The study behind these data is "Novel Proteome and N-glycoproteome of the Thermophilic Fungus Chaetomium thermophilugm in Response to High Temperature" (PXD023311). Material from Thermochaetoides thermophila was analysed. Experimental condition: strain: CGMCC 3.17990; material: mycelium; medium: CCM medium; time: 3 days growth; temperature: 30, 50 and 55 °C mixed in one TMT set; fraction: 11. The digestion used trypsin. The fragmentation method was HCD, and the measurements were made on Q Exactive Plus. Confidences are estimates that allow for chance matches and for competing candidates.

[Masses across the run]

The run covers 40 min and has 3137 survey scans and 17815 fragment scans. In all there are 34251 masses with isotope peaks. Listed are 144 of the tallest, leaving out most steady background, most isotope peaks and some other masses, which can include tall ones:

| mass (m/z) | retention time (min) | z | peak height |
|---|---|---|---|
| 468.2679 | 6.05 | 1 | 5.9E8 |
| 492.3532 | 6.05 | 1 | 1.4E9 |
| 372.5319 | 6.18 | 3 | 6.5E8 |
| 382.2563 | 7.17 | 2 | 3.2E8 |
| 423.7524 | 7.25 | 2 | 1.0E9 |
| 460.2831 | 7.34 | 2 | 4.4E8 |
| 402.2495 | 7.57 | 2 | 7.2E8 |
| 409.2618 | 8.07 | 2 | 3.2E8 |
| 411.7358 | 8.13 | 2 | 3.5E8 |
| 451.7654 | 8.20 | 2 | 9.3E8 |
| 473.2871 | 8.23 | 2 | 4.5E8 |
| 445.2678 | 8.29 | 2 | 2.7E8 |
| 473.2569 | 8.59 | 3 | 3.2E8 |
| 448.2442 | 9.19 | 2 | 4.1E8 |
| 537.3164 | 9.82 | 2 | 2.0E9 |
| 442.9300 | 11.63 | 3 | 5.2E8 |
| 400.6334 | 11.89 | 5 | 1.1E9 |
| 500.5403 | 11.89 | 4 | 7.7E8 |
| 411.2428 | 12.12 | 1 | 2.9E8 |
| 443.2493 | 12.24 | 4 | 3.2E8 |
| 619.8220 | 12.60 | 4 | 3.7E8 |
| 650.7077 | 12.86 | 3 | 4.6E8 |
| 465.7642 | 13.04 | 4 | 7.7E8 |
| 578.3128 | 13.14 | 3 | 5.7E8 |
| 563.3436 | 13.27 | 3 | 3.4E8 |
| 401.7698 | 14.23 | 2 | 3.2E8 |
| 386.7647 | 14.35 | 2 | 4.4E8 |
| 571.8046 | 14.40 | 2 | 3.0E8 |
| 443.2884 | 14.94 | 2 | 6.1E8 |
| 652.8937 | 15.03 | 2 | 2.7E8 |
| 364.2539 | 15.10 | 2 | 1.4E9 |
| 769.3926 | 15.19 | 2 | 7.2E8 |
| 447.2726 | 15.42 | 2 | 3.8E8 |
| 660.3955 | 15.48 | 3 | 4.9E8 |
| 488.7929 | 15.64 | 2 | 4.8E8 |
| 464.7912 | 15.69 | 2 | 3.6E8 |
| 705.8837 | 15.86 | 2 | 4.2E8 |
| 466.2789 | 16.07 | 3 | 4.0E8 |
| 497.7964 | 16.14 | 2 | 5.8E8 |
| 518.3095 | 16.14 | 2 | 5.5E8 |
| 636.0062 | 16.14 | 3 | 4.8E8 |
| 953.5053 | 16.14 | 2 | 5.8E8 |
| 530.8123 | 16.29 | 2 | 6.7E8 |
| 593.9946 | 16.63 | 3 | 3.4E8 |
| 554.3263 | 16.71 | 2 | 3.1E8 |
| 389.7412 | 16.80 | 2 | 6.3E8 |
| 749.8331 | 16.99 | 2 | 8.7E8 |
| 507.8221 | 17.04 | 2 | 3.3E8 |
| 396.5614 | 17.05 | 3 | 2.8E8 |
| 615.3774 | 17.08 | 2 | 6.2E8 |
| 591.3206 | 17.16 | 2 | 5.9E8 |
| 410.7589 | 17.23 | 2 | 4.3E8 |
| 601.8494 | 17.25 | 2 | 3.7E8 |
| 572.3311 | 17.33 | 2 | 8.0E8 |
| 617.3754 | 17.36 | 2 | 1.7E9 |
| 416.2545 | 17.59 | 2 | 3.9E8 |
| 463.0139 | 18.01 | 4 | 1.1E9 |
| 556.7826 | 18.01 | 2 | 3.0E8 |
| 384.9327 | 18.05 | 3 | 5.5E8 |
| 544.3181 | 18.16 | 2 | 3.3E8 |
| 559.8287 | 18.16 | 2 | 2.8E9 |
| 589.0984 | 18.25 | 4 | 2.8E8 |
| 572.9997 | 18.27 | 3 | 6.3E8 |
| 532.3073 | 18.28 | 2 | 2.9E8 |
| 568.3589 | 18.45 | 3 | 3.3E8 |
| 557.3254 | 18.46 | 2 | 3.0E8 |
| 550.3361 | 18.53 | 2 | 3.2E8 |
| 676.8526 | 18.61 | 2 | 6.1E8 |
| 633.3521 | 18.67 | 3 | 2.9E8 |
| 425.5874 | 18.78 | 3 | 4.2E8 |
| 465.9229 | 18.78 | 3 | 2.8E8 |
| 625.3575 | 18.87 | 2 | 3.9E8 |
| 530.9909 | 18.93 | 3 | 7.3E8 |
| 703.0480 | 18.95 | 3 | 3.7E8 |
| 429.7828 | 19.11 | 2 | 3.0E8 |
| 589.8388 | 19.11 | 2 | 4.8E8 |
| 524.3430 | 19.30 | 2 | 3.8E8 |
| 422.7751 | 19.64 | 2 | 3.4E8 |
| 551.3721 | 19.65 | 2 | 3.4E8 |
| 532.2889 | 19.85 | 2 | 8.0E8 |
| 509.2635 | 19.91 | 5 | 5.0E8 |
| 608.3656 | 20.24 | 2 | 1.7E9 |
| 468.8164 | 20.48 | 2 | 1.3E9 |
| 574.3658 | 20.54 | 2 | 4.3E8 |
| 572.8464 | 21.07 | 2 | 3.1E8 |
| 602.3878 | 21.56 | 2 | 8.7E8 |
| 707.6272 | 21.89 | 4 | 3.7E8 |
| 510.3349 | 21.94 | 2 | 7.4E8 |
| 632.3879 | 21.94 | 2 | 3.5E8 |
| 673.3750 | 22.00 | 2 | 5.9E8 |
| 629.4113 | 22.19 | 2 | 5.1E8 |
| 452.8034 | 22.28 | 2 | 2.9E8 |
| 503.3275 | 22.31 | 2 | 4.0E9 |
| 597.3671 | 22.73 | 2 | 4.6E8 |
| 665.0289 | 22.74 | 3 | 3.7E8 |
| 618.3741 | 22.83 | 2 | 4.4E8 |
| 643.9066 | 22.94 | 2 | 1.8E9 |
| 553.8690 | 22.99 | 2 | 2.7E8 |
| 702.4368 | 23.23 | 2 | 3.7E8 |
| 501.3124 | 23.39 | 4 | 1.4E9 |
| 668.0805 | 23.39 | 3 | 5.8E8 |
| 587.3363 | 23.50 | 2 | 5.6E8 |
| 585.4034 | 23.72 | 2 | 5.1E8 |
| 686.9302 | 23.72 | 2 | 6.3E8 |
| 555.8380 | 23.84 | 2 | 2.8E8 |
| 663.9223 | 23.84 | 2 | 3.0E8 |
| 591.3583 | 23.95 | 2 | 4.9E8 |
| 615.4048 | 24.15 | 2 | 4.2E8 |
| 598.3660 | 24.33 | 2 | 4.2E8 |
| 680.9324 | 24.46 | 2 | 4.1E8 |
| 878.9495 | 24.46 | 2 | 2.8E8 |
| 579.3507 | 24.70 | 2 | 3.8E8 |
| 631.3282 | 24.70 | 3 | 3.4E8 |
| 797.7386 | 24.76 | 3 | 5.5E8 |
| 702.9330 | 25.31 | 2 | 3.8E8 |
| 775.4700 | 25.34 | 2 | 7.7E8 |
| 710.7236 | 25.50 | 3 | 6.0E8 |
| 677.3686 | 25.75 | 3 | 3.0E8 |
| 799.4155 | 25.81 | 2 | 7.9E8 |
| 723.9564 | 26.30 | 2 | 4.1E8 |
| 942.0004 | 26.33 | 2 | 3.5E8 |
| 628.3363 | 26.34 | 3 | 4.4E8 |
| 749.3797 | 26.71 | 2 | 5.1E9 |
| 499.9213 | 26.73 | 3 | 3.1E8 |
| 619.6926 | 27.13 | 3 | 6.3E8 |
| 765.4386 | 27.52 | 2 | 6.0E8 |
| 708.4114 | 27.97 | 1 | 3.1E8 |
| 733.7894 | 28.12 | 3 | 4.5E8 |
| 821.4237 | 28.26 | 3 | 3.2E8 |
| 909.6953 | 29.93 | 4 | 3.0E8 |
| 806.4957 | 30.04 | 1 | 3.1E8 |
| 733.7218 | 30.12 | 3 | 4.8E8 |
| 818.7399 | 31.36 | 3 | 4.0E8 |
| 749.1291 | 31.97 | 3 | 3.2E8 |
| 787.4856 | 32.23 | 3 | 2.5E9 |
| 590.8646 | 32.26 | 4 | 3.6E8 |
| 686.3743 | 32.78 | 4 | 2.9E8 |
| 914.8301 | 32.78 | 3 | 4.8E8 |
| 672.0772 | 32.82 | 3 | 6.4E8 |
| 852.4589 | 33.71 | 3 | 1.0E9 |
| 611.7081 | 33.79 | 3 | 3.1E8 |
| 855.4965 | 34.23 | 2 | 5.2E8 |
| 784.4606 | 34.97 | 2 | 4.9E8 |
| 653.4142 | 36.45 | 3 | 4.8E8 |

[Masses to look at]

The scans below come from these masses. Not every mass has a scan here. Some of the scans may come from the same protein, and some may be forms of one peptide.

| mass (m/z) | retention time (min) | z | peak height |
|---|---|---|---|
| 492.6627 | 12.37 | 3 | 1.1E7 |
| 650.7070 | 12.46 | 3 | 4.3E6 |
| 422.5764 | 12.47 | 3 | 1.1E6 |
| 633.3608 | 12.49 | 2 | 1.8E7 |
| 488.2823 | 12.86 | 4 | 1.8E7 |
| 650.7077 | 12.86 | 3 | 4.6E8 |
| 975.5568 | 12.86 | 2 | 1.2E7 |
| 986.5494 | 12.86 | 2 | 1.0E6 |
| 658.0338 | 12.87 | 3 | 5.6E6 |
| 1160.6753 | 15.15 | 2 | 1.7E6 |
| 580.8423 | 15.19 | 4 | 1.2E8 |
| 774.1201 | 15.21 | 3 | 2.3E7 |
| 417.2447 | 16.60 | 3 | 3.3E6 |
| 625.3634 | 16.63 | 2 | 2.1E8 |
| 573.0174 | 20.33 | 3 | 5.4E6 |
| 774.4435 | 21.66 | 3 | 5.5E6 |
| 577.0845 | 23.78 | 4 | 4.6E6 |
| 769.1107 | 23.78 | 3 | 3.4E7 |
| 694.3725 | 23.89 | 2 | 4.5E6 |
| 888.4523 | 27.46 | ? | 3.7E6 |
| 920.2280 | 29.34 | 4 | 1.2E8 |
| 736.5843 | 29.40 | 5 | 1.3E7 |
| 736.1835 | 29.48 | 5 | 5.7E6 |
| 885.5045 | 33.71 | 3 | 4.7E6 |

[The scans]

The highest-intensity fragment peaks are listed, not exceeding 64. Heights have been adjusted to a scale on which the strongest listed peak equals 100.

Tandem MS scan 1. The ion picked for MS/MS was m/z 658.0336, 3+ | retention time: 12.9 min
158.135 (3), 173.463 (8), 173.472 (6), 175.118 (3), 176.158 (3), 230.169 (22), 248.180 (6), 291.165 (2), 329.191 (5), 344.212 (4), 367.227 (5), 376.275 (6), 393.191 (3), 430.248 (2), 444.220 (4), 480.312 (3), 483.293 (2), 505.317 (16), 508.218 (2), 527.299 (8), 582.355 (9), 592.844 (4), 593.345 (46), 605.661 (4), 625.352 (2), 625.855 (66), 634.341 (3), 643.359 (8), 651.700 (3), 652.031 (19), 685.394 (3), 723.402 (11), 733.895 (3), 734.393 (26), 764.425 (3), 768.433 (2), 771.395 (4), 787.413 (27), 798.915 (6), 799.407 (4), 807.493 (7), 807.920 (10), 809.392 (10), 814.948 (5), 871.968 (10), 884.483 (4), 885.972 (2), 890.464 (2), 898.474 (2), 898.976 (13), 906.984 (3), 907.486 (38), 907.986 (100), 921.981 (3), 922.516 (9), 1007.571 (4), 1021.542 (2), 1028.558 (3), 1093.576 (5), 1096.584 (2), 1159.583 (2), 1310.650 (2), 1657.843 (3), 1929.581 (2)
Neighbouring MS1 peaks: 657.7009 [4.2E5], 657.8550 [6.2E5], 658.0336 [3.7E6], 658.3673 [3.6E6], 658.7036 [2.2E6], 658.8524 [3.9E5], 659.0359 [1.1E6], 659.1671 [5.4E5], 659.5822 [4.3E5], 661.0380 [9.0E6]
Peptide matches: {"[TMT6plex]-NTLNDSK[TMT6plex]VDEK[TMT6plex] + a sodium ion in place of a proton (+21.982 Da) (site open)": "90%"}
Peak annotations:
mz,ion
230.169,cleaved tag
344.212,b1
376.275,y1
505.317,y2
582.355,y6^2+
652.031,precursor-H2O^3+
734.393,b9^2+
764.425,y9^2+
798.915,b10^2+
809.392,b5
814.948,y10^2+

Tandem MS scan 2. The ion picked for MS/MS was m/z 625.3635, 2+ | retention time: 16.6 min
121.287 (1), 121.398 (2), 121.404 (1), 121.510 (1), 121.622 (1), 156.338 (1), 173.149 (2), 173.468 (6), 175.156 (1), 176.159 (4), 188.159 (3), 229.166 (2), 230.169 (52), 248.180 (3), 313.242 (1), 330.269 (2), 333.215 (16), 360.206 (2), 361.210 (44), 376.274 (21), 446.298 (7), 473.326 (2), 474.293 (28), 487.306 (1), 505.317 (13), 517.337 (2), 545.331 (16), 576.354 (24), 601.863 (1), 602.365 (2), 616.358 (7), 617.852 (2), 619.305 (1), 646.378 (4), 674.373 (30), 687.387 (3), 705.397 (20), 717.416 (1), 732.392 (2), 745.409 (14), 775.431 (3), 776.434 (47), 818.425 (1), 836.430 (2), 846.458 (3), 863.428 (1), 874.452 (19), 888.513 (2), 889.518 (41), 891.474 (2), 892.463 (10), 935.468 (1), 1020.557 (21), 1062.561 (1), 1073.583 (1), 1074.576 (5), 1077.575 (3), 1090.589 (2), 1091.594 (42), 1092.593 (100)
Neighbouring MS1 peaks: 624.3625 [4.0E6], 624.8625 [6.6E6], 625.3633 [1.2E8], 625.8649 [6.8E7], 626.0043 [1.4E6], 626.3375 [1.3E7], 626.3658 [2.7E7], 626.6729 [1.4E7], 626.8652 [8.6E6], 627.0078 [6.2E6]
Peptide matches: {"[TMT6plex]-MIAEAEK[TMT6plex]": "99%"}
Peak annotations:
mz,ion
230.169,cleaved tag
333.215,a1
361.210,b1
376.274,y1
446.298,a2
474.293,b2
487.306,y2-H2O
505.317,y2
517.337,a3
545.331,b3
576.354,y3
616.358,precursor-H2O^2+
646.378,a4
674.373,b4
687.387,y4-H2O
705.397,y4
717.416,a5
745.409,b5
776.434,y5
846.458,a6
874.452,b6
889.518,y6

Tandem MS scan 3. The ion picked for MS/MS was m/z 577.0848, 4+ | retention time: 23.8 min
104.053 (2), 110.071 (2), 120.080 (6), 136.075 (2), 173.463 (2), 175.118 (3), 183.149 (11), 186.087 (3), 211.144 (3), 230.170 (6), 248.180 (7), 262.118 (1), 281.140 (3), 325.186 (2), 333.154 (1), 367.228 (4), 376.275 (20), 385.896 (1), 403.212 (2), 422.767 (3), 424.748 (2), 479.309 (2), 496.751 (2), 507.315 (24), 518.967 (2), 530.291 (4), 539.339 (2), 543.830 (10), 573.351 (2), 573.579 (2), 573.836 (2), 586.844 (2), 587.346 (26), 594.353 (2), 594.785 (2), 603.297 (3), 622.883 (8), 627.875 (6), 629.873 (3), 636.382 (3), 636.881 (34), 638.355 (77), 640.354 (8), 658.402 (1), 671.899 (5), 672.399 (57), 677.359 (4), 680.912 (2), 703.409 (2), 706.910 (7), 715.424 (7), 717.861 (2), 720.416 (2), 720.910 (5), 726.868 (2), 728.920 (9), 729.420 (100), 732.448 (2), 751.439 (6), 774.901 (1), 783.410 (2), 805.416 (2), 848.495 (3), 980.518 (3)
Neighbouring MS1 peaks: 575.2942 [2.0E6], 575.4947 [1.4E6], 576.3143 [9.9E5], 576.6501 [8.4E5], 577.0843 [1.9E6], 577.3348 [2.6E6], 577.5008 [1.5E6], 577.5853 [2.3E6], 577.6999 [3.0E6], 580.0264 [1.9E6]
Peptide matches: {"[TMT6plex]-QK[TMT6plex]ELESVANPIMMK[TMT6plex]": "99%"}
Peak annotations:
mz,ion
104.053,Imm-M
183.149,internal-PI-CO
186.087,internal-AN
211.144,internal-PI
230.170,cleaved tag
325.186,internal-NPI
376.275,y1
422.767,b3^2+
424.748,y5^2+
479.309,b4^2+
507.315,y2
543.830,b5^2+
587.346,b6^2+
627.875,b7-H2O^2+
636.881,b7^2+
638.355,y3
672.399,b8^2+
720.416,b9-H2O^2+
720.910,b9-NH3^2+
729.420,b9^2+
751.439,y4
848.495,y5

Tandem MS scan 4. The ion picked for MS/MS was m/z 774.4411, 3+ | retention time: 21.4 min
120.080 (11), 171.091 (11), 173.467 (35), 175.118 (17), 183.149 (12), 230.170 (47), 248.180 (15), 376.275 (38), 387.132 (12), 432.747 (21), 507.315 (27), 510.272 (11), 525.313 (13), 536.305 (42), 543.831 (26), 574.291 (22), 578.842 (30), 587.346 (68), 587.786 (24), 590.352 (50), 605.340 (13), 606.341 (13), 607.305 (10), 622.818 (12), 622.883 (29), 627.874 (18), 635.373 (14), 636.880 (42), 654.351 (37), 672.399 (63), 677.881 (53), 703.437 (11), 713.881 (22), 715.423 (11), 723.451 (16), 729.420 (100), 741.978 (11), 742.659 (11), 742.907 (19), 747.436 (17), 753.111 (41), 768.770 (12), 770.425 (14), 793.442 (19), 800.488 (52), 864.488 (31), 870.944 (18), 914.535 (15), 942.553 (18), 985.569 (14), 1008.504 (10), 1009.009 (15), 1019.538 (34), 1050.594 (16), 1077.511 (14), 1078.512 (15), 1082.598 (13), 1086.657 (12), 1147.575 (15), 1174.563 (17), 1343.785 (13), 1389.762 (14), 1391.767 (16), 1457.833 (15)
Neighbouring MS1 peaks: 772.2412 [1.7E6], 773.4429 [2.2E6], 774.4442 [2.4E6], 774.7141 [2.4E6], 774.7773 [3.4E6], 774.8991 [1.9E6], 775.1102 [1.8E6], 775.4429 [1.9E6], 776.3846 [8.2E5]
Against scan 3, this peptide measures about 15.99 Da heavier. Shared peaks include that scan's b5^2+, b6^2+, b7^2+, b8^2+, b9^2+, y1 and y2. Moved by the same mass, divided by the ion's charge: scan 3's y3 to 654.351, y5 to 864.488, y5^2+ to 432.747.
Peptide matches: {"[TMT6plex]-QK[TMT6plex]ELESVANPIM[Oxidation]MK[TMT6plex]": "98%"}
Peak annotations:
mz,ion
230.170,cleaved tag
376.275,y1
432.747,y5^2+
507.315,y2
543.831,b5^2+
587.346,b6^2+
590.352,y3-CH4SO
627.874,b7-H2O^2+
636.880,b7^2+
654.351,y3
672.399,b8^2+
703.437,y4-CH4SO
729.420,b9^2+
753.111,precursor-CH4SO^3+
768.770,precursor-NH3^3+
800.488,y5-CH4SO
864.488,y5
914.535,y6-CH4SO
985.569,y7-CH4SO
1086.657,b5
1343.785,b8
1457.833,b9

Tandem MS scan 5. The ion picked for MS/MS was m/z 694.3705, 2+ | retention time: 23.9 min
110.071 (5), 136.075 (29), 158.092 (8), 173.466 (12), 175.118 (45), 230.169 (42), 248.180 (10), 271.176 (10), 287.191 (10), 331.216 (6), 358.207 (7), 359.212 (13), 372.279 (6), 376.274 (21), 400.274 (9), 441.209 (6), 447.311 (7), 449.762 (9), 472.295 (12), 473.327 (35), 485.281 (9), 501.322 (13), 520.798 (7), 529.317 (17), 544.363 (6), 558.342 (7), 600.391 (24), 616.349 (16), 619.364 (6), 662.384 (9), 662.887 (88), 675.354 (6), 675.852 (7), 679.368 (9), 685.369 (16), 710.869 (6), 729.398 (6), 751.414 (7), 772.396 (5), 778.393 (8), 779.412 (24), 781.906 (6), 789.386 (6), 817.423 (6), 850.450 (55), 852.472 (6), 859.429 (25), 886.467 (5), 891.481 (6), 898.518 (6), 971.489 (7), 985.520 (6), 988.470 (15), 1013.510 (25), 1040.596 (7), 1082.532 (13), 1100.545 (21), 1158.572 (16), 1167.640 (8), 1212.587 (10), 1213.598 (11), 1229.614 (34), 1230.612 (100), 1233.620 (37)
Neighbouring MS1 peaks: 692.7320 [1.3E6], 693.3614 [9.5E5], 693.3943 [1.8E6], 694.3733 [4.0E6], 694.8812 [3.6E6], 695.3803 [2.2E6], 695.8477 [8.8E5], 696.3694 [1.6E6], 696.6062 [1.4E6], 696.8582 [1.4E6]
Peptide matches: {"[TMT6plex]-GLESYAYSLR": "99%"}
Peak annotations:
mz,ion
136.075,Imm-Y
158.092,y1-NH3
175.118,y1
230.169,cleaved tag
271.176,y2-NH3
287.191,b1
358.207,y3-NH3
372.279,a2
400.274,b2
501.322,a3
529.317,b3
616.349,b4
685.369,precursor-H2O^2+
751.414,a5
772.396,y6
779.412,b5
850.450,b6
859.429,y7
985.520,a7
988.470,y8
1013.510,b7
1082.532,b8-H2O
1100.545,b8

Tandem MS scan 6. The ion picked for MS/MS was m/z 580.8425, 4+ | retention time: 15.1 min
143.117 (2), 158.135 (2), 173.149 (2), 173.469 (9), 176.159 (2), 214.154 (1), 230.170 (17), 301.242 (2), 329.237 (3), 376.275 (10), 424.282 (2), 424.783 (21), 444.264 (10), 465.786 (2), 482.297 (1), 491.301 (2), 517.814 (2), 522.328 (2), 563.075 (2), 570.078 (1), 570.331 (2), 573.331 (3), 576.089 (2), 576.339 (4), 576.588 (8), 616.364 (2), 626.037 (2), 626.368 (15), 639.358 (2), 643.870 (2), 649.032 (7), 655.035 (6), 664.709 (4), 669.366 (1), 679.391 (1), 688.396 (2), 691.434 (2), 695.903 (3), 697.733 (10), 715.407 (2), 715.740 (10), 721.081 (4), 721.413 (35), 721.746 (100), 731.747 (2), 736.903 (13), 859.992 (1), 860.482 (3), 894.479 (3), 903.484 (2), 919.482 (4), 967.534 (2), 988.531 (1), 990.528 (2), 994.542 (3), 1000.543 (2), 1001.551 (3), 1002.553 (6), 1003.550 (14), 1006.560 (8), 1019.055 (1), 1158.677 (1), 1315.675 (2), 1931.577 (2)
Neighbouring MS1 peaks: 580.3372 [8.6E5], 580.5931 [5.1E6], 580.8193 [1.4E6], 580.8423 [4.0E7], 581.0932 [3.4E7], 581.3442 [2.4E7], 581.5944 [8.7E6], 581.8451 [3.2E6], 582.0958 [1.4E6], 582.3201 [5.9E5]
Peptide matches: {"[TMT6plex]-VDEK[TMT6plex]LDQADK[TMT6plex]DK[TMT6plex]": "99%"}
Peak annotations:
mz,ion
230.170,cleaved tag
301.242,a1
329.237,b1
376.275,y1
424.783,y3^2+
444.264,b2
465.786,b4^2+
482.297,y4^2+
491.301,y2
517.814,y5^2+
522.328,b5^2+
573.331,y6-NH3^2+
576.339,precursor-H2O^4+
576.588,precursor-NH3^4+
626.368,y10^3+
639.358,y7^2+
643.870,b7^2+
649.032,b11^3+
664.709,y11^3+
679.391,b8^2+
695.903,y8^2+
736.903,b9^2+
1158.677,b6

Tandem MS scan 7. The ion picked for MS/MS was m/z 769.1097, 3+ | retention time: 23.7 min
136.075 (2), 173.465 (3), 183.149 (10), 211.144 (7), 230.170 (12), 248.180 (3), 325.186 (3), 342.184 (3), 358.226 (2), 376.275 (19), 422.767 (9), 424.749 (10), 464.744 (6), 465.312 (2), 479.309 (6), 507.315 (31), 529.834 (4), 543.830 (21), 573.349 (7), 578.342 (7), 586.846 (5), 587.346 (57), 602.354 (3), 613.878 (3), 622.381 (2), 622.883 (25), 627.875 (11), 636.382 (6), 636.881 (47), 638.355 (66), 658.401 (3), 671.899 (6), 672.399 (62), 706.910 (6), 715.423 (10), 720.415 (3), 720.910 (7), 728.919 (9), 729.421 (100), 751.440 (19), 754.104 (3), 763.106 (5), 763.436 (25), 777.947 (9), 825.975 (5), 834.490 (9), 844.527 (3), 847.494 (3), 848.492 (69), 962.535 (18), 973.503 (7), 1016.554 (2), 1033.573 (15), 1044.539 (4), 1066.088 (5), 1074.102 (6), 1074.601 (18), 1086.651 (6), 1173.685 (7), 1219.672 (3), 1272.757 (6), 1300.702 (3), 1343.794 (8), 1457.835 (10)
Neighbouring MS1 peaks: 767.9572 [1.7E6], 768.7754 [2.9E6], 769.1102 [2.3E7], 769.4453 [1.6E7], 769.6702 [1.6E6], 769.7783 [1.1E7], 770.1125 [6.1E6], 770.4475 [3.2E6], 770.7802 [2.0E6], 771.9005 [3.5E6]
The same neutral mass as scan 3, in a different charge state and at about the same time. Shared peaks include scan 3's b8^2+, b9^2+, y1, y2, y3, y4, y5 and y5^2+.
Peptide matches: {"[TMT6plex]-QK[TMT6plex]ELESVANPIMMK[TMT6plex]": "99%"}
Peak annotations:
mz,ion
183.149,internal-PI-CO
211.144,internal-PI
230.170,cleaved tag
325.186,internal-NPI
342.184,internal-PIM
358.226,b1
376.275,y1
422.767,b3^2+
424.749,y5^2+
479.309,b4^2+
507.315,y2
543.830,b5^2+
578.342,b6-H2O^2+
587.346,b6^2+
627.875,b7-H2O^2+
636.881,b7^2+
638.355,y3
672.399,b8^2+
720.415,b9-H2O^2+
720.910,b9-NH3^2+
729.421,b9^2+
751.440,y4
763.106,precursor-H2O^3+
763.436,precursor-NH3^3+
777.947,b10^2+
825.975,b11-NH3^2+
834.490,b11^2+
844.527,b3
848.492,y5
962.535,y6
1016.554,y7-NH3
1033.573,y7
1086.651,b5
1173.685,b6
1219.672,y9
1272.757,b7
1343.794,b8
1457.835,b9

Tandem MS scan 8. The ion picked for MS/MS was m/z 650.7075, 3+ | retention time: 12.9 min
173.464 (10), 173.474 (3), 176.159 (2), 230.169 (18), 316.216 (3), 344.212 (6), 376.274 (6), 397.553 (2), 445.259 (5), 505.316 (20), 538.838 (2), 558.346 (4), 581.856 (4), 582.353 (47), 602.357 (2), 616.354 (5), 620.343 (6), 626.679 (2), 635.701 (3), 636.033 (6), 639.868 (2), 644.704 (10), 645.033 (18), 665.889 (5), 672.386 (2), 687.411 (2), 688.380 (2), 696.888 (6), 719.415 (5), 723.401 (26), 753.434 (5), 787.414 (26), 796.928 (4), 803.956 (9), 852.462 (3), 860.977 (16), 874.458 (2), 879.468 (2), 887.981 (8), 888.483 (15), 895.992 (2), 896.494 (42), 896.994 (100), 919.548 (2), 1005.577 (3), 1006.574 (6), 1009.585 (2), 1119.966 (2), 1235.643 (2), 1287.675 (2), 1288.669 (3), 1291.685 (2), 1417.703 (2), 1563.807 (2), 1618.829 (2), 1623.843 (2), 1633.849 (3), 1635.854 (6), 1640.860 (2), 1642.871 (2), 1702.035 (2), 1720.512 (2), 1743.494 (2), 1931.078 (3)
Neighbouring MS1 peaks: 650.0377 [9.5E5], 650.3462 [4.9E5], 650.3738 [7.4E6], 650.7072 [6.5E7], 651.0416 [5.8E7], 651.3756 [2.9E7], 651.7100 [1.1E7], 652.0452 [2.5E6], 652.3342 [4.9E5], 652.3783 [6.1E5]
Relative to scan 1, this peptide measures about 21.98 Da lighter. The peaks in common include that scan's b1, y1, y2 and y6^2+. Moved by the same mass, divided by the ion's charge: scan 1's b5 to 787.414, b9^2+ to 723.401, y9^2+ to 753.434, y10^2+ to 803.956.
Peptide matches: {"[TMT6plex]-NTLNDSK[TMT6plex]VDEK[TMT6plex]": "99%"}
Peak annotations:
mz,ion
230.169,cleaved tag
316.216,a1
344.212,b1
376.274,y1
445.259,b2
505.316,y2
538.838,y5^2+
558.346,b3
582.353,y6^2+
616.354,b7^2+
620.343,y3
639.868,y7^2+
644.704,precursor-H2O^3+
645.033,precursor-NH3^3+
665.889,b8^2+
672.386,b4
688.380,y8-NH3^2+
696.888,y8^2+
719.415,y4
723.401,b9^2+
753.434,y9^2+
787.414,b5
803.956,y10^2+

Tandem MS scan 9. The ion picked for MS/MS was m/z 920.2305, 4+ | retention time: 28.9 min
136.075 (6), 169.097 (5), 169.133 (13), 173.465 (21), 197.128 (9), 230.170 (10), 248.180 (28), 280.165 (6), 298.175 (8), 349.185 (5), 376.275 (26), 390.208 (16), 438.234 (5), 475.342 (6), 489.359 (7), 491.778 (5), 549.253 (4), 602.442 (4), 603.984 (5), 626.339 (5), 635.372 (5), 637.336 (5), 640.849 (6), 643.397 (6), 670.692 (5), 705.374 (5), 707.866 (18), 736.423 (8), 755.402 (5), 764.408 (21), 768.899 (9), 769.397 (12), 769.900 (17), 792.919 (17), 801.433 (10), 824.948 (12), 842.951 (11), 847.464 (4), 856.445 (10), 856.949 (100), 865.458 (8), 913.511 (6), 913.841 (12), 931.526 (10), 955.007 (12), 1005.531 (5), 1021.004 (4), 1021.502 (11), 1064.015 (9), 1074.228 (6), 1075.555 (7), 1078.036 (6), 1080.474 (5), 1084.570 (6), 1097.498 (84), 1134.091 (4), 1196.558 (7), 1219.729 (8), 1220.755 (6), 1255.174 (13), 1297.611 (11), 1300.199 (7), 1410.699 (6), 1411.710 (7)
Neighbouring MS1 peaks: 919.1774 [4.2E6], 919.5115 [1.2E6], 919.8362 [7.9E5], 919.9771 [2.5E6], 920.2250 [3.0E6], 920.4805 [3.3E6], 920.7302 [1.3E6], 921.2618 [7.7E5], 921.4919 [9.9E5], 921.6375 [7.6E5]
Peptide matches: {"[TMT6plex]-M[Oxidation]K[TMT6plex]ETAESYLGQPVTSAVITVPAYFNDSQR with an M+1 precursor": "90%"}
Peak annotations:
mz,ion
136.075,Imm-Y
169.097,internal-PA
169.133,internal-PV-CO
197.128,internal-PV
230.170,cleaved tag
280.165,internal-PVT-H2O
298.175,internal-PVT
390.208,y3
549.253,y9^2+
626.339,b7^2+
707.866,b8^2+
764.408,b9^2+
792.919,b10^2+
856.949,b11^2+
955.007,b13^2+
1005.531,b14^2+
1080.474,y9-NH3
1084.570,b16^2+
1097.498,y9
1134.091,b17^2+
1196.558,y10
1297.611,y11
1410.699,y12
1411.710,y12 isotope

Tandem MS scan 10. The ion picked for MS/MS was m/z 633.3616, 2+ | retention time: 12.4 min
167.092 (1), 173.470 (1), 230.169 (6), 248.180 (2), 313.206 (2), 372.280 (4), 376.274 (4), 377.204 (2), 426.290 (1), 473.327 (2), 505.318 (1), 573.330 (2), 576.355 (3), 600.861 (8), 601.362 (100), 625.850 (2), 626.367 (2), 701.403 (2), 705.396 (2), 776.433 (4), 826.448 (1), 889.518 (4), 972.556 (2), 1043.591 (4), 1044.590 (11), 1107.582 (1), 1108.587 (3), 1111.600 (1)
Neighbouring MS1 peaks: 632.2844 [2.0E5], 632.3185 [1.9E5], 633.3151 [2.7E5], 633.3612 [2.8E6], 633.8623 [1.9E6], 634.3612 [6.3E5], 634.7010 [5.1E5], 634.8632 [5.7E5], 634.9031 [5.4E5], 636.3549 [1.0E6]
Compared with scan 2, the neutral mass is about 16.00 Da heavier. The peaks in common include that scan's y1, y2, y3, y4, y5 and y6. Shifted by that mass: that scan's b1 to 377.204.
Peptide matches: {"[TMT6plex]-M[Oxidation]IAEAEK[TMT6plex]": "90%"}
Peak annotations:
mz,ion
230.169,cleaved tag
376.274,y1
377.204,b1
426.290,b2-CH4SO
505.318,y2
576.355,y3
601.362,precursor-CH4SO^2+
626.367,b4-CH4SO
705.396,y4
776.433,y5
826.448,b6-CH4SO
889.518,y6

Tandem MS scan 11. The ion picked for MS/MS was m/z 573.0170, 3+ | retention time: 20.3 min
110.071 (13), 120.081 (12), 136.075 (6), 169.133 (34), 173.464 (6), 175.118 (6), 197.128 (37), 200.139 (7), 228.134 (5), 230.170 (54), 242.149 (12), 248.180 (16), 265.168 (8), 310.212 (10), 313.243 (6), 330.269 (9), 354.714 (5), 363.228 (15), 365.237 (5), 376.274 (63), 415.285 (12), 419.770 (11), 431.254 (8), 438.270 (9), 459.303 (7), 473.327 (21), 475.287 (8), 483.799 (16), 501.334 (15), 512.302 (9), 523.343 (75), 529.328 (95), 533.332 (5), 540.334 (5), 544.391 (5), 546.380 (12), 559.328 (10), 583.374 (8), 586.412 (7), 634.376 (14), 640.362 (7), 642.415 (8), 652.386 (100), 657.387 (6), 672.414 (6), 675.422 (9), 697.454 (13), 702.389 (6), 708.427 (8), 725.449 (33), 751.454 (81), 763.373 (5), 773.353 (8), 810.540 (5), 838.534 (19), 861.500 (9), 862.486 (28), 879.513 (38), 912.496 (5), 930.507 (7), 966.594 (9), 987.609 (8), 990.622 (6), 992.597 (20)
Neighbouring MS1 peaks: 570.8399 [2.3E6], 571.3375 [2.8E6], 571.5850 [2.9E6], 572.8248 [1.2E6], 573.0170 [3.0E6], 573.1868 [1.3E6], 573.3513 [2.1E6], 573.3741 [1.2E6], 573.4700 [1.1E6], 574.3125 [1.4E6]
Peptide matches: {"NGK[TMT6plex]PVIQVEFK[TMT6plex]": "99%"}
Peak annotations:
mz,ion
120.081,Imm-F
169.133,internal-PV-CO
197.128,internal-PV
200.139,internal-QV-CO
228.134,internal-QV
230.170,cleaved tag
242.149,internal-IQ
265.168,b3^2+
310.212,internal-PVI
354.714,b5-NH3^2+
363.228,b5^2+
376.274,y1
415.285,internal-GK[TMT6plex]
419.770,b6^2+
431.254,y5-H2O^2+
438.270,internal-PVIQ
475.287,b7-NH3^2+
483.799,b7^2+
501.334,a3
512.302,b3-NH3
523.343,y2
529.328,b3
533.332,b8^2+
634.376,y3-H2O
652.386,y3
697.454,a5
708.427,b5-NH3
725.449,b5
751.454,y4
810.540,a6
838.534,b6
861.500,y5-H2O
862.486,y5-NH3
879.513,y5
966.594,b7
992.597,y6

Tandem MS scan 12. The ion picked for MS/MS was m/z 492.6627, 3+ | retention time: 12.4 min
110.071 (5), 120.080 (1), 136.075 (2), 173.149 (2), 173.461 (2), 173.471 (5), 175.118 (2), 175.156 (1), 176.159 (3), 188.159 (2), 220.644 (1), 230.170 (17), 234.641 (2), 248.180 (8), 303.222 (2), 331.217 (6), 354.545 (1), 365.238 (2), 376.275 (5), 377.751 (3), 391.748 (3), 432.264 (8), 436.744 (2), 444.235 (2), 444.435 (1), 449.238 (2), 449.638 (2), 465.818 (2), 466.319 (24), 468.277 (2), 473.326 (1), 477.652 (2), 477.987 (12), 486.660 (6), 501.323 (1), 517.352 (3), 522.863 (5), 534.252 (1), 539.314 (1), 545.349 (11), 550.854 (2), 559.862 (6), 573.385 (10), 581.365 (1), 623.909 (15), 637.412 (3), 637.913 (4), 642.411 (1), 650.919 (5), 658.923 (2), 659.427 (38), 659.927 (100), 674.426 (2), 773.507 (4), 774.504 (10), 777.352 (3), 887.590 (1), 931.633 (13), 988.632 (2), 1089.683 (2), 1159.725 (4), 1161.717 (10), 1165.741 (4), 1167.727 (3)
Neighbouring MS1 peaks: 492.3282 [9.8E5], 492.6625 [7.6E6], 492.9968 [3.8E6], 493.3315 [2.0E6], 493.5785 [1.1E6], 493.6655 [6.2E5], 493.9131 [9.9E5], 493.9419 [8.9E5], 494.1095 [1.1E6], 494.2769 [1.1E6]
Peptide matches: {"[TMT6plex]-TTIPTK[TMT6plex]K[TMT6plex]": "95%"}
Peak annotations:
mz,ion
230.170,cleaved tag
303.222,a1
331.217,b1
376.275,y1
432.264,b2
466.319,y4^2+
486.660,precursor-H2O^3+
517.352,a3
522.863,y5^2+
545.349,b3
550.854,b6^2+
573.385,y6^2+
931.633,y4

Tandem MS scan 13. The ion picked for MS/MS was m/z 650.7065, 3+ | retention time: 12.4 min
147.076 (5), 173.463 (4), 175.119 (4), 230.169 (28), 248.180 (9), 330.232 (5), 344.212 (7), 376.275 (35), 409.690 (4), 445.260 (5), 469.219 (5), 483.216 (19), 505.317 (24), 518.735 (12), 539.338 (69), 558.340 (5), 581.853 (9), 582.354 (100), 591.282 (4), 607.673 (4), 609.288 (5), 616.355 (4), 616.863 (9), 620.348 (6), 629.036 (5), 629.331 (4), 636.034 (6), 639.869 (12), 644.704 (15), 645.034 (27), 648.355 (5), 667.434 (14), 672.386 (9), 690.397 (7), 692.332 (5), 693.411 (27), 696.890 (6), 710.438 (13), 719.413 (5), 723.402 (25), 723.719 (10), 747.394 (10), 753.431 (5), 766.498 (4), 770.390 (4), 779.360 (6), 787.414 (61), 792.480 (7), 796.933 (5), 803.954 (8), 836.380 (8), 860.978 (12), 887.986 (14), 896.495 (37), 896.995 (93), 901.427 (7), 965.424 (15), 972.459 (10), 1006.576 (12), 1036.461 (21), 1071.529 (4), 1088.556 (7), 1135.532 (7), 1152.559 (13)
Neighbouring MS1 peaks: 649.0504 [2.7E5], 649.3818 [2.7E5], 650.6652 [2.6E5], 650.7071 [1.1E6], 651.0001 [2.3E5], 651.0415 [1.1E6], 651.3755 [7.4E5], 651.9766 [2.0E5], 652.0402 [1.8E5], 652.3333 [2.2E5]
Same precursor as scan 8. Shared peaks include that scan's y2, y3, y4, y6^2+, y7^2+, y8^2+, y9^2+ and y10^2+.
Peptide matches: {"[TMT6plex]-NTLNDSK[TMT6plex]VDEK[TMT6plex]": "99%"}
Peak annotations:
mz,ion
230.169,cleaved tag
344.212,b1
376.275,y1
445.260,b2
505.317,y2
558.340,b3
582.354,y6^2+
616.355,b7^2+
620.348,y3
639.869,y7^2+
644.704,precursor-H2O^3+
645.034,precursor-NH3^3+
672.386,b4
696.890,y8^2+
719.413,y4
723.402,b9^2+
753.431,y9^2+
770.390,b5-NH3
787.414,b5
803.954,y10^2+

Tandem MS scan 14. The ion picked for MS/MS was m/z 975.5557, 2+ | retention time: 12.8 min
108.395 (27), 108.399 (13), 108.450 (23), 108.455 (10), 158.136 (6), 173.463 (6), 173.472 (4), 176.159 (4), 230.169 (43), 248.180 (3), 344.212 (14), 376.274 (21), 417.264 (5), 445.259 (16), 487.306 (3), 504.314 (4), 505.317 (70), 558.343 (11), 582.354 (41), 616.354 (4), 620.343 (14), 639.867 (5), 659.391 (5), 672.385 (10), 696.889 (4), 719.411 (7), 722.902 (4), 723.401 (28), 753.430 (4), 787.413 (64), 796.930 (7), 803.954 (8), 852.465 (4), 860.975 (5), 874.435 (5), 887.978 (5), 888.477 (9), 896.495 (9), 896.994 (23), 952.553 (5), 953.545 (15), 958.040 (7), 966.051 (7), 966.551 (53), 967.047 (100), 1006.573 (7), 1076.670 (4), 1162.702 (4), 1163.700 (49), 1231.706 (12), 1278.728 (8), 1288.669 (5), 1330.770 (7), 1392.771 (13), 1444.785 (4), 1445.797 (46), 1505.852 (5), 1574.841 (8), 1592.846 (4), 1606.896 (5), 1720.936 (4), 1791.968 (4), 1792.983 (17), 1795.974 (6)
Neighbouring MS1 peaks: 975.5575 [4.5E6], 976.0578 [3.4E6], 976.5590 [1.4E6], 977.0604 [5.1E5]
Same neutral mass as scan 13, in a different charge state and at about the same time. The peaks in common include that scan's y2, y3, y4, y6^2+, y7^2+, y8^2+, y9^2+ and y10^2+.
Peptide matches: {"[TMT6plex]-NTLNDSK[TMT6plex]VDEK[TMT6plex]": "99%"}
Peak annotations:
mz,ion
230.169,cleaved tag
344.212,b1
376.274,y1
417.264,a2
445.259,b2
487.306,y2-H2O
505.317,y2
558.343,b3
582.354,y6^2+
616.354,b7^2+
620.343,y3
639.867,y7^2+
659.391,internal-DSK[TMT6plex]V
672.385,b4
696.889,y8^2+
719.411,y4
723.401,b9^2+
753.430,y9^2+
787.413,b5
803.954,y10^2+
966.551,precursor-H2O^2+
967.047,precursor-NH3^2+
1076.670,y5
1163.700,y6
1231.706,b7
1278.728,y7
1330.770,b8
1392.771,y8
1445.797,b9
1505.852,y9
1574.841,b10
1606.896,y10

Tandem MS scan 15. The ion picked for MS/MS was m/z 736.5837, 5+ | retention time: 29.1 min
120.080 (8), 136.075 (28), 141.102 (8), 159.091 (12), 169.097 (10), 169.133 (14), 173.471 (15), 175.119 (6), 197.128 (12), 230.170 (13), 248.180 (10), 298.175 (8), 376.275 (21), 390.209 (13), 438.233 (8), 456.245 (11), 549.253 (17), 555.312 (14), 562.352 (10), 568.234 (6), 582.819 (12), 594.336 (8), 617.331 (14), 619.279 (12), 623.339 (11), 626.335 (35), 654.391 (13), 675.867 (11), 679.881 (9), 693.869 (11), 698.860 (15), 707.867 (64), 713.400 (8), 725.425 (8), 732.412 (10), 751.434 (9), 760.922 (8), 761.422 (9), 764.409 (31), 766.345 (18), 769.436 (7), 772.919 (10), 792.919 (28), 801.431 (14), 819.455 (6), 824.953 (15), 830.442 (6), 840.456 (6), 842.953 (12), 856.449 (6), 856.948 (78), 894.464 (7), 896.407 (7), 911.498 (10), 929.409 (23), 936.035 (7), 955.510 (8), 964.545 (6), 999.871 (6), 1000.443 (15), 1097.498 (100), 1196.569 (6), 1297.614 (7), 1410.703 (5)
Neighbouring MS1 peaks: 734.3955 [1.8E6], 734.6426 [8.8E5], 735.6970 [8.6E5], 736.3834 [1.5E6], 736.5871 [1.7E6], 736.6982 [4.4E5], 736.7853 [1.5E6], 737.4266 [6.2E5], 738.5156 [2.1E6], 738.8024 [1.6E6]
Peptide matches: {"[TMT6plex]-M[Oxidation]K[TMT6plex]ETAESYLGQPVTSAVITVPAYFNDSQR with an M+2 precursor": "99%"}
Peak annotations:
mz,ion
120.080,Imm-F
136.075,Imm-Y
141.102,internal-PA-CO
169.097,internal-PA
169.133,internal-PV-CO
175.119,y1
197.128,internal-PV
230.170,cleaved tag
298.175,internal-PVT
390.209,y3
456.245,internal-PVTSA
549.253,y9^2+
555.312,internal-PVTSAV
582.819,b6^2+
617.331,b7-H2O^2+
619.279,y5
626.335,b7^2+
698.860,b8-H2O^2+
707.867,b8^2+
764.409,b9^2+
766.345,y6
792.919,b10^2+
856.948,b11^2+
929.409,y7
964.545,b4
1000.443,y8
1097.498,y9
1196.569,y10
1297.614,y11
1410.703,y12

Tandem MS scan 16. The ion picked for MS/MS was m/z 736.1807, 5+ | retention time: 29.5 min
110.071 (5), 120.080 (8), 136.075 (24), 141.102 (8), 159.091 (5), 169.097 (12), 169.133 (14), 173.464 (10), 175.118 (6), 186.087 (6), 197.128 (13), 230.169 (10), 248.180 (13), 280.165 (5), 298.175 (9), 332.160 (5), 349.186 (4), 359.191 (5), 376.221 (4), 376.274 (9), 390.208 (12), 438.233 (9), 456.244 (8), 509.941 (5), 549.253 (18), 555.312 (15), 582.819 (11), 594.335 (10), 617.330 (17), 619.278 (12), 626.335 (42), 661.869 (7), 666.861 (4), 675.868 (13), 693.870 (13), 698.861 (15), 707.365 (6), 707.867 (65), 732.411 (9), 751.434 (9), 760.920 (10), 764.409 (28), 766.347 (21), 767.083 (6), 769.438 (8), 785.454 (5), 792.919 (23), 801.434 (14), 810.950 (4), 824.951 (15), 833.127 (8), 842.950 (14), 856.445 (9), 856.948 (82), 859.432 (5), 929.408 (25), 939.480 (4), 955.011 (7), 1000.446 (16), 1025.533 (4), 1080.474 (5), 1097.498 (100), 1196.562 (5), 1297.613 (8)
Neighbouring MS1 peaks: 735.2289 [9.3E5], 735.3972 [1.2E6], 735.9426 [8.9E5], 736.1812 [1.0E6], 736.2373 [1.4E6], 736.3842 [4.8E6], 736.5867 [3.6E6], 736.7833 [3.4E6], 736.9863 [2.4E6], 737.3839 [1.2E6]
Peptide matches: {"[TMT6plex]-M[Oxidation]K[TMT6plex]ETAESYLGQPVTSAVITVPAYFNDSQR": "99%"}
Peak annotations:
mz,ion
120.080,Imm-F
136.075,Imm-Y
141.102,internal-PA-CO
169.097,internal-PA
169.133,internal-PV-CO
175.118,y1
186.087,internal-GQ
197.128,internal-PV
230.169,cleaved tag
280.165,internal-PVT-H2O
298.175,internal-PVT
332.160,internal-PAY
359.191,internal-VTSA
390.208,y3
456.244,internal-PVTSA
549.253,y9^2+
555.312,internal-PVTSAV
582.819,b6^2+
617.330,b7-H2O^2+
619.278,y5
626.335,b7^2+
698.861,b8-H2O^2+
707.867,b8^2+
764.409,b9^2+
766.347,y6
792.919,b10^2+
856.948,b11^2+
929.408,y7
955.011,b13^2+
1000.446,y8
1080.474,y9-NH3
1097.498,y9
1196.562,y10
1297.613,y11

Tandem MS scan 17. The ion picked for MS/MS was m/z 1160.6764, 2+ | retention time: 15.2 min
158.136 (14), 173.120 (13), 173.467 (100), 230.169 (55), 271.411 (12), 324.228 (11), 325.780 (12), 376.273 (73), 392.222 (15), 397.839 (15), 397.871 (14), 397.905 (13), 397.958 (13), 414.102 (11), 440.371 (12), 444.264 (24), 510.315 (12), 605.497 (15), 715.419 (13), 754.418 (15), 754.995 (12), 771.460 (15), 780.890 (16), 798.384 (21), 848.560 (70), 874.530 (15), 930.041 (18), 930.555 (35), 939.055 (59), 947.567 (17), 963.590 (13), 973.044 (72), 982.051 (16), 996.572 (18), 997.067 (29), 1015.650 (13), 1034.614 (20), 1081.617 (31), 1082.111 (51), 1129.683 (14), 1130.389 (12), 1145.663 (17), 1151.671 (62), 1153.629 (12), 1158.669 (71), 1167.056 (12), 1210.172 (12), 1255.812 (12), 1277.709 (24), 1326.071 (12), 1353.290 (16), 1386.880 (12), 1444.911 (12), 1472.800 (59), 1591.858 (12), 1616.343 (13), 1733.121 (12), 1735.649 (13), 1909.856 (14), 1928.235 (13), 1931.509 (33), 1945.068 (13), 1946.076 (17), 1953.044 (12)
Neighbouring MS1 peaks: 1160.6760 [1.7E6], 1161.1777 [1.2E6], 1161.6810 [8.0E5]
The same neutral mass as scan 6, in a different charge state and at about the same time. Recurring here: scan 6's b2, b6 and y1.
Peptide matches: {"[TMT6plex]-VDEK[TMT6plex]LDQADK[TMT6plex]DK[TMT6plex]": "99%"}
Peak annotations:
mz,ion
230.169,cleaved tag
376.273,y1
444.264,b2
715.419,internal-DEK[TMT6plex]L
848.560,y3
874.530,y9^2+
930.041,y10-H2O^2+
930.555,b4
939.055,y10^2+
963.590,y4
973.044,b11^2+
996.572,y11^2+
997.067,y11^2+ isotope
1034.614,y5
1145.663,y6-NH3
1151.671,precursor-H2O^2+
1158.669,b6
1277.709,y7
1472.800,b9
1945.068,b11
1946.076,b11 isotope

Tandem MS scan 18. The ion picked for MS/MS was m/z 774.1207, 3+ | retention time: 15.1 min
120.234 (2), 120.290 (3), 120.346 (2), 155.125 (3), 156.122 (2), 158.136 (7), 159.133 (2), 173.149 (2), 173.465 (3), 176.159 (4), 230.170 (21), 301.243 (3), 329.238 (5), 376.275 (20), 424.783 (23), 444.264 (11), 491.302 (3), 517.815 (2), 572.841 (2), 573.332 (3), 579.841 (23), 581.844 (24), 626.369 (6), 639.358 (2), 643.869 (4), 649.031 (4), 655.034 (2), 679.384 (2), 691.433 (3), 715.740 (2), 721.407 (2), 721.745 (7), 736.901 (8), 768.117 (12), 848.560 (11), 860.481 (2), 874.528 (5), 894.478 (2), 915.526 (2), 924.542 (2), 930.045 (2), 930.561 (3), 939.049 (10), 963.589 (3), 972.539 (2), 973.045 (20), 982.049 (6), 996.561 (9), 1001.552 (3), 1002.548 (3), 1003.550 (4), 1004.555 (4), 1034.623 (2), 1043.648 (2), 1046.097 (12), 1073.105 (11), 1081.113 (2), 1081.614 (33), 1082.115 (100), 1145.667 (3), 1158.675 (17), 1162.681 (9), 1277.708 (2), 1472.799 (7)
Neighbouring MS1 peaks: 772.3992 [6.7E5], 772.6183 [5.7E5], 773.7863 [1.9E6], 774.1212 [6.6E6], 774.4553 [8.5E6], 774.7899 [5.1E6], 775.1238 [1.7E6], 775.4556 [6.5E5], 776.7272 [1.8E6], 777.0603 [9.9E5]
Same neutral mass as scan 6, in a different charge state and at about the same time. The peaks in common include that scan's b8^2+, b9^2+, y1, y2, y3^2+, y5^2+, y7^2+ and y10^3+.
Peptide matches: {"[TMT6plex]-VDEK[TMT6plex]LDQADK[TMT6plex]DK[TMT6plex]": "99%"}
Peak annotations:
mz,ion
230.170,cleaved tag
301.243,a1
329.238,b1
376.275,y1
424.783,y3^2+
444.264,b2
491.302,y2
517.815,y5^2+
572.841,y6-H2O^2+
573.332,y6-NH3^2+
579.841,b6^2+
581.844,y6^2+
626.369,y10^3+
639.358,y7^2+
643.869,b7^2+
679.384,b8^2+
736.901,b9^2+
768.117,precursor-H2O^3+
848.560,y3
874.528,y9^2+
915.526,b10^2+
930.045,y10-H2O^2+
930.561,b4
939.049,y10^2+
963.589,y4
973.045,b11^2+
996.561,y11^2+
1034.623,y5
1043.648,b5
1158.675,b6
1162.681,y6
1277.708,y7
1472.799,b9

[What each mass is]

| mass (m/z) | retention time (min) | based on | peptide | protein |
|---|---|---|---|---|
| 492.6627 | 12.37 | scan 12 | [TMT6plex]-TTIPTK[TMT6plex]K[TMT6plex] | Heat shock protein 70-like protein (G0RYP6) |
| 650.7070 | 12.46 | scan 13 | [TMT6plex]-NTLNDSK[TMT6plex]VDEK[TMT6plex] | Heat shock protein 70-like protein (G0RYP6) |
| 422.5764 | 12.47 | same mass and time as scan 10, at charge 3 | [TMT6plex]-M[Oxidation]IAEAEK[TMT6plex] | Heat shock protein 70-like protein (G0RYP6) |
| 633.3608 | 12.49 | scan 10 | [TMT6plex]-M[Oxidation]IAEAEK[TMT6plex] | Heat shock protein 70-like protein (G0RYP6) |
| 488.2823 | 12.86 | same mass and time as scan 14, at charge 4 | [TMT6plex]-NTLNDSK[TMT6plex]VDEK[TMT6plex] | Heat shock protein 70-like protein (G0RYP6) |
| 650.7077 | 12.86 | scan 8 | [TMT6plex]-NTLNDSK[TMT6plex]VDEK[TMT6plex] | Heat shock protein 70-like protein (G0RYP6) |
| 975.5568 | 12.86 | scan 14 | [TMT6plex]-NTLNDSK[TMT6plex]VDEK[TMT6plex] | Heat shock protein 70-like protein (G0RYP6) |
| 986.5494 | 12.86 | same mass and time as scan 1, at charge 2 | [TMT6plex]-NTLNDSK[TMT6plex]VDEK[TMT6plex] and a sodium ion in place of a proton (+21.982 Da), position not fixed by the fragments | Heat shock protein 70-like protein (G0RYP6) |
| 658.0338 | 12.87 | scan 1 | [TMT6plex]-NTLNDSK[TMT6plex]VDEK[TMT6plex], carrying a sodium ion in place of a proton (+21.982 Da) at an undetermined site | Heat shock protein 70-like protein (G0RYP6) |
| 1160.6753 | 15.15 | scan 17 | [TMT6plex]-VDEK[TMT6plex]LDQADK[TMT6plex]DK[TMT6plex] | Heat shock protein 70-like protein (G0RYP6) |
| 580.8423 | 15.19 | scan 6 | [TMT6plex]-VDEK[TMT6plex]LDQADK[TMT6plex]DK[TMT6plex] | Heat shock protein 70-like protein (G0RYP6) |
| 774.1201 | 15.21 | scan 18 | [TMT6plex]-VDEK[TMT6plex]LDQADK[TMT6plex]DK[TMT6plex] | Heat shock protein 70-like protein (G0RYP6) |
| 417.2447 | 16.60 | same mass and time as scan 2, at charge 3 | [TMT6plex]-MIAEAEK[TMT6plex] | Heat shock protein 70-like protein (G0RYP6) |
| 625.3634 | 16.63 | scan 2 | [TMT6plex]-MIAEAEK[TMT6plex] | Heat shock protein 70-like protein (G0RYP6) |
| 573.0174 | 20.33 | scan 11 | NGK[TMT6plex]PVIQVEFK[TMT6plex] | Heat shock protein 70-like protein (G0RYP6) |
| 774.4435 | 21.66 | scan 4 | [TMT6plex]-QK[TMT6plex]ELESVANPIM[Oxidation]MK[TMT6plex] | Heat shock protein 70-like protein (G0RYP6) |
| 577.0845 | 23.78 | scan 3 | [TMT6plex]-QK[TMT6plex]ELESVANPIMMK[TMT6plex] | Heat shock protein 70-like protein (G0RYP6) |
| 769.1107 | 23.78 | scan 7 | [TMT6plex]-QK[TMT6plex]ELESVANPIMMK[TMT6plex] | Heat shock protein 70-like protein (G0RYP6) |
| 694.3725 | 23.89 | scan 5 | [TMT6plex]-GLESYAYSLR | Heat shock protein 70-like protein (G0RYP6) |
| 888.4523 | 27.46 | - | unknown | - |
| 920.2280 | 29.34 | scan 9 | [TMT6plex]-M[Oxidation]K[TMT6plex]ETAESYLGQPVTSAVITVPAYFNDSQR with an M+1 precursor | Heat shock protein 70-like protein (G0RYP6) |
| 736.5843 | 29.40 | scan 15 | [TMT6plex]-M[Oxidation]K[TMT6plex]ETAESYLGQPVTSAVITVPAYFNDSQR with an M+2 precursor | Heat shock protein 70-like protein (G0RYP6) |
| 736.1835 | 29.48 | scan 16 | [TMT6plex]-M[Oxidation]K[TMT6plex]ETAESYLGQPVTSAVITVPAYFNDSQR | Heat shock protein 70-like protein (G0RYP6) |
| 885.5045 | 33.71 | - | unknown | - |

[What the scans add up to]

- Scans 1, 2, 3, 4, 5, 6, 7, 8, 9, 10, 11, 12, 13, 14, 15, 16, 17 and 18: 8 peptides of Heat shock protein 70-like protein (CTHT_0007430, G0RYP6, Chaetomium thermophilum). These scans cover residues 96-106, 125-153, 417-423, 517-523, 540-568 and 595-608 of its 649 residues.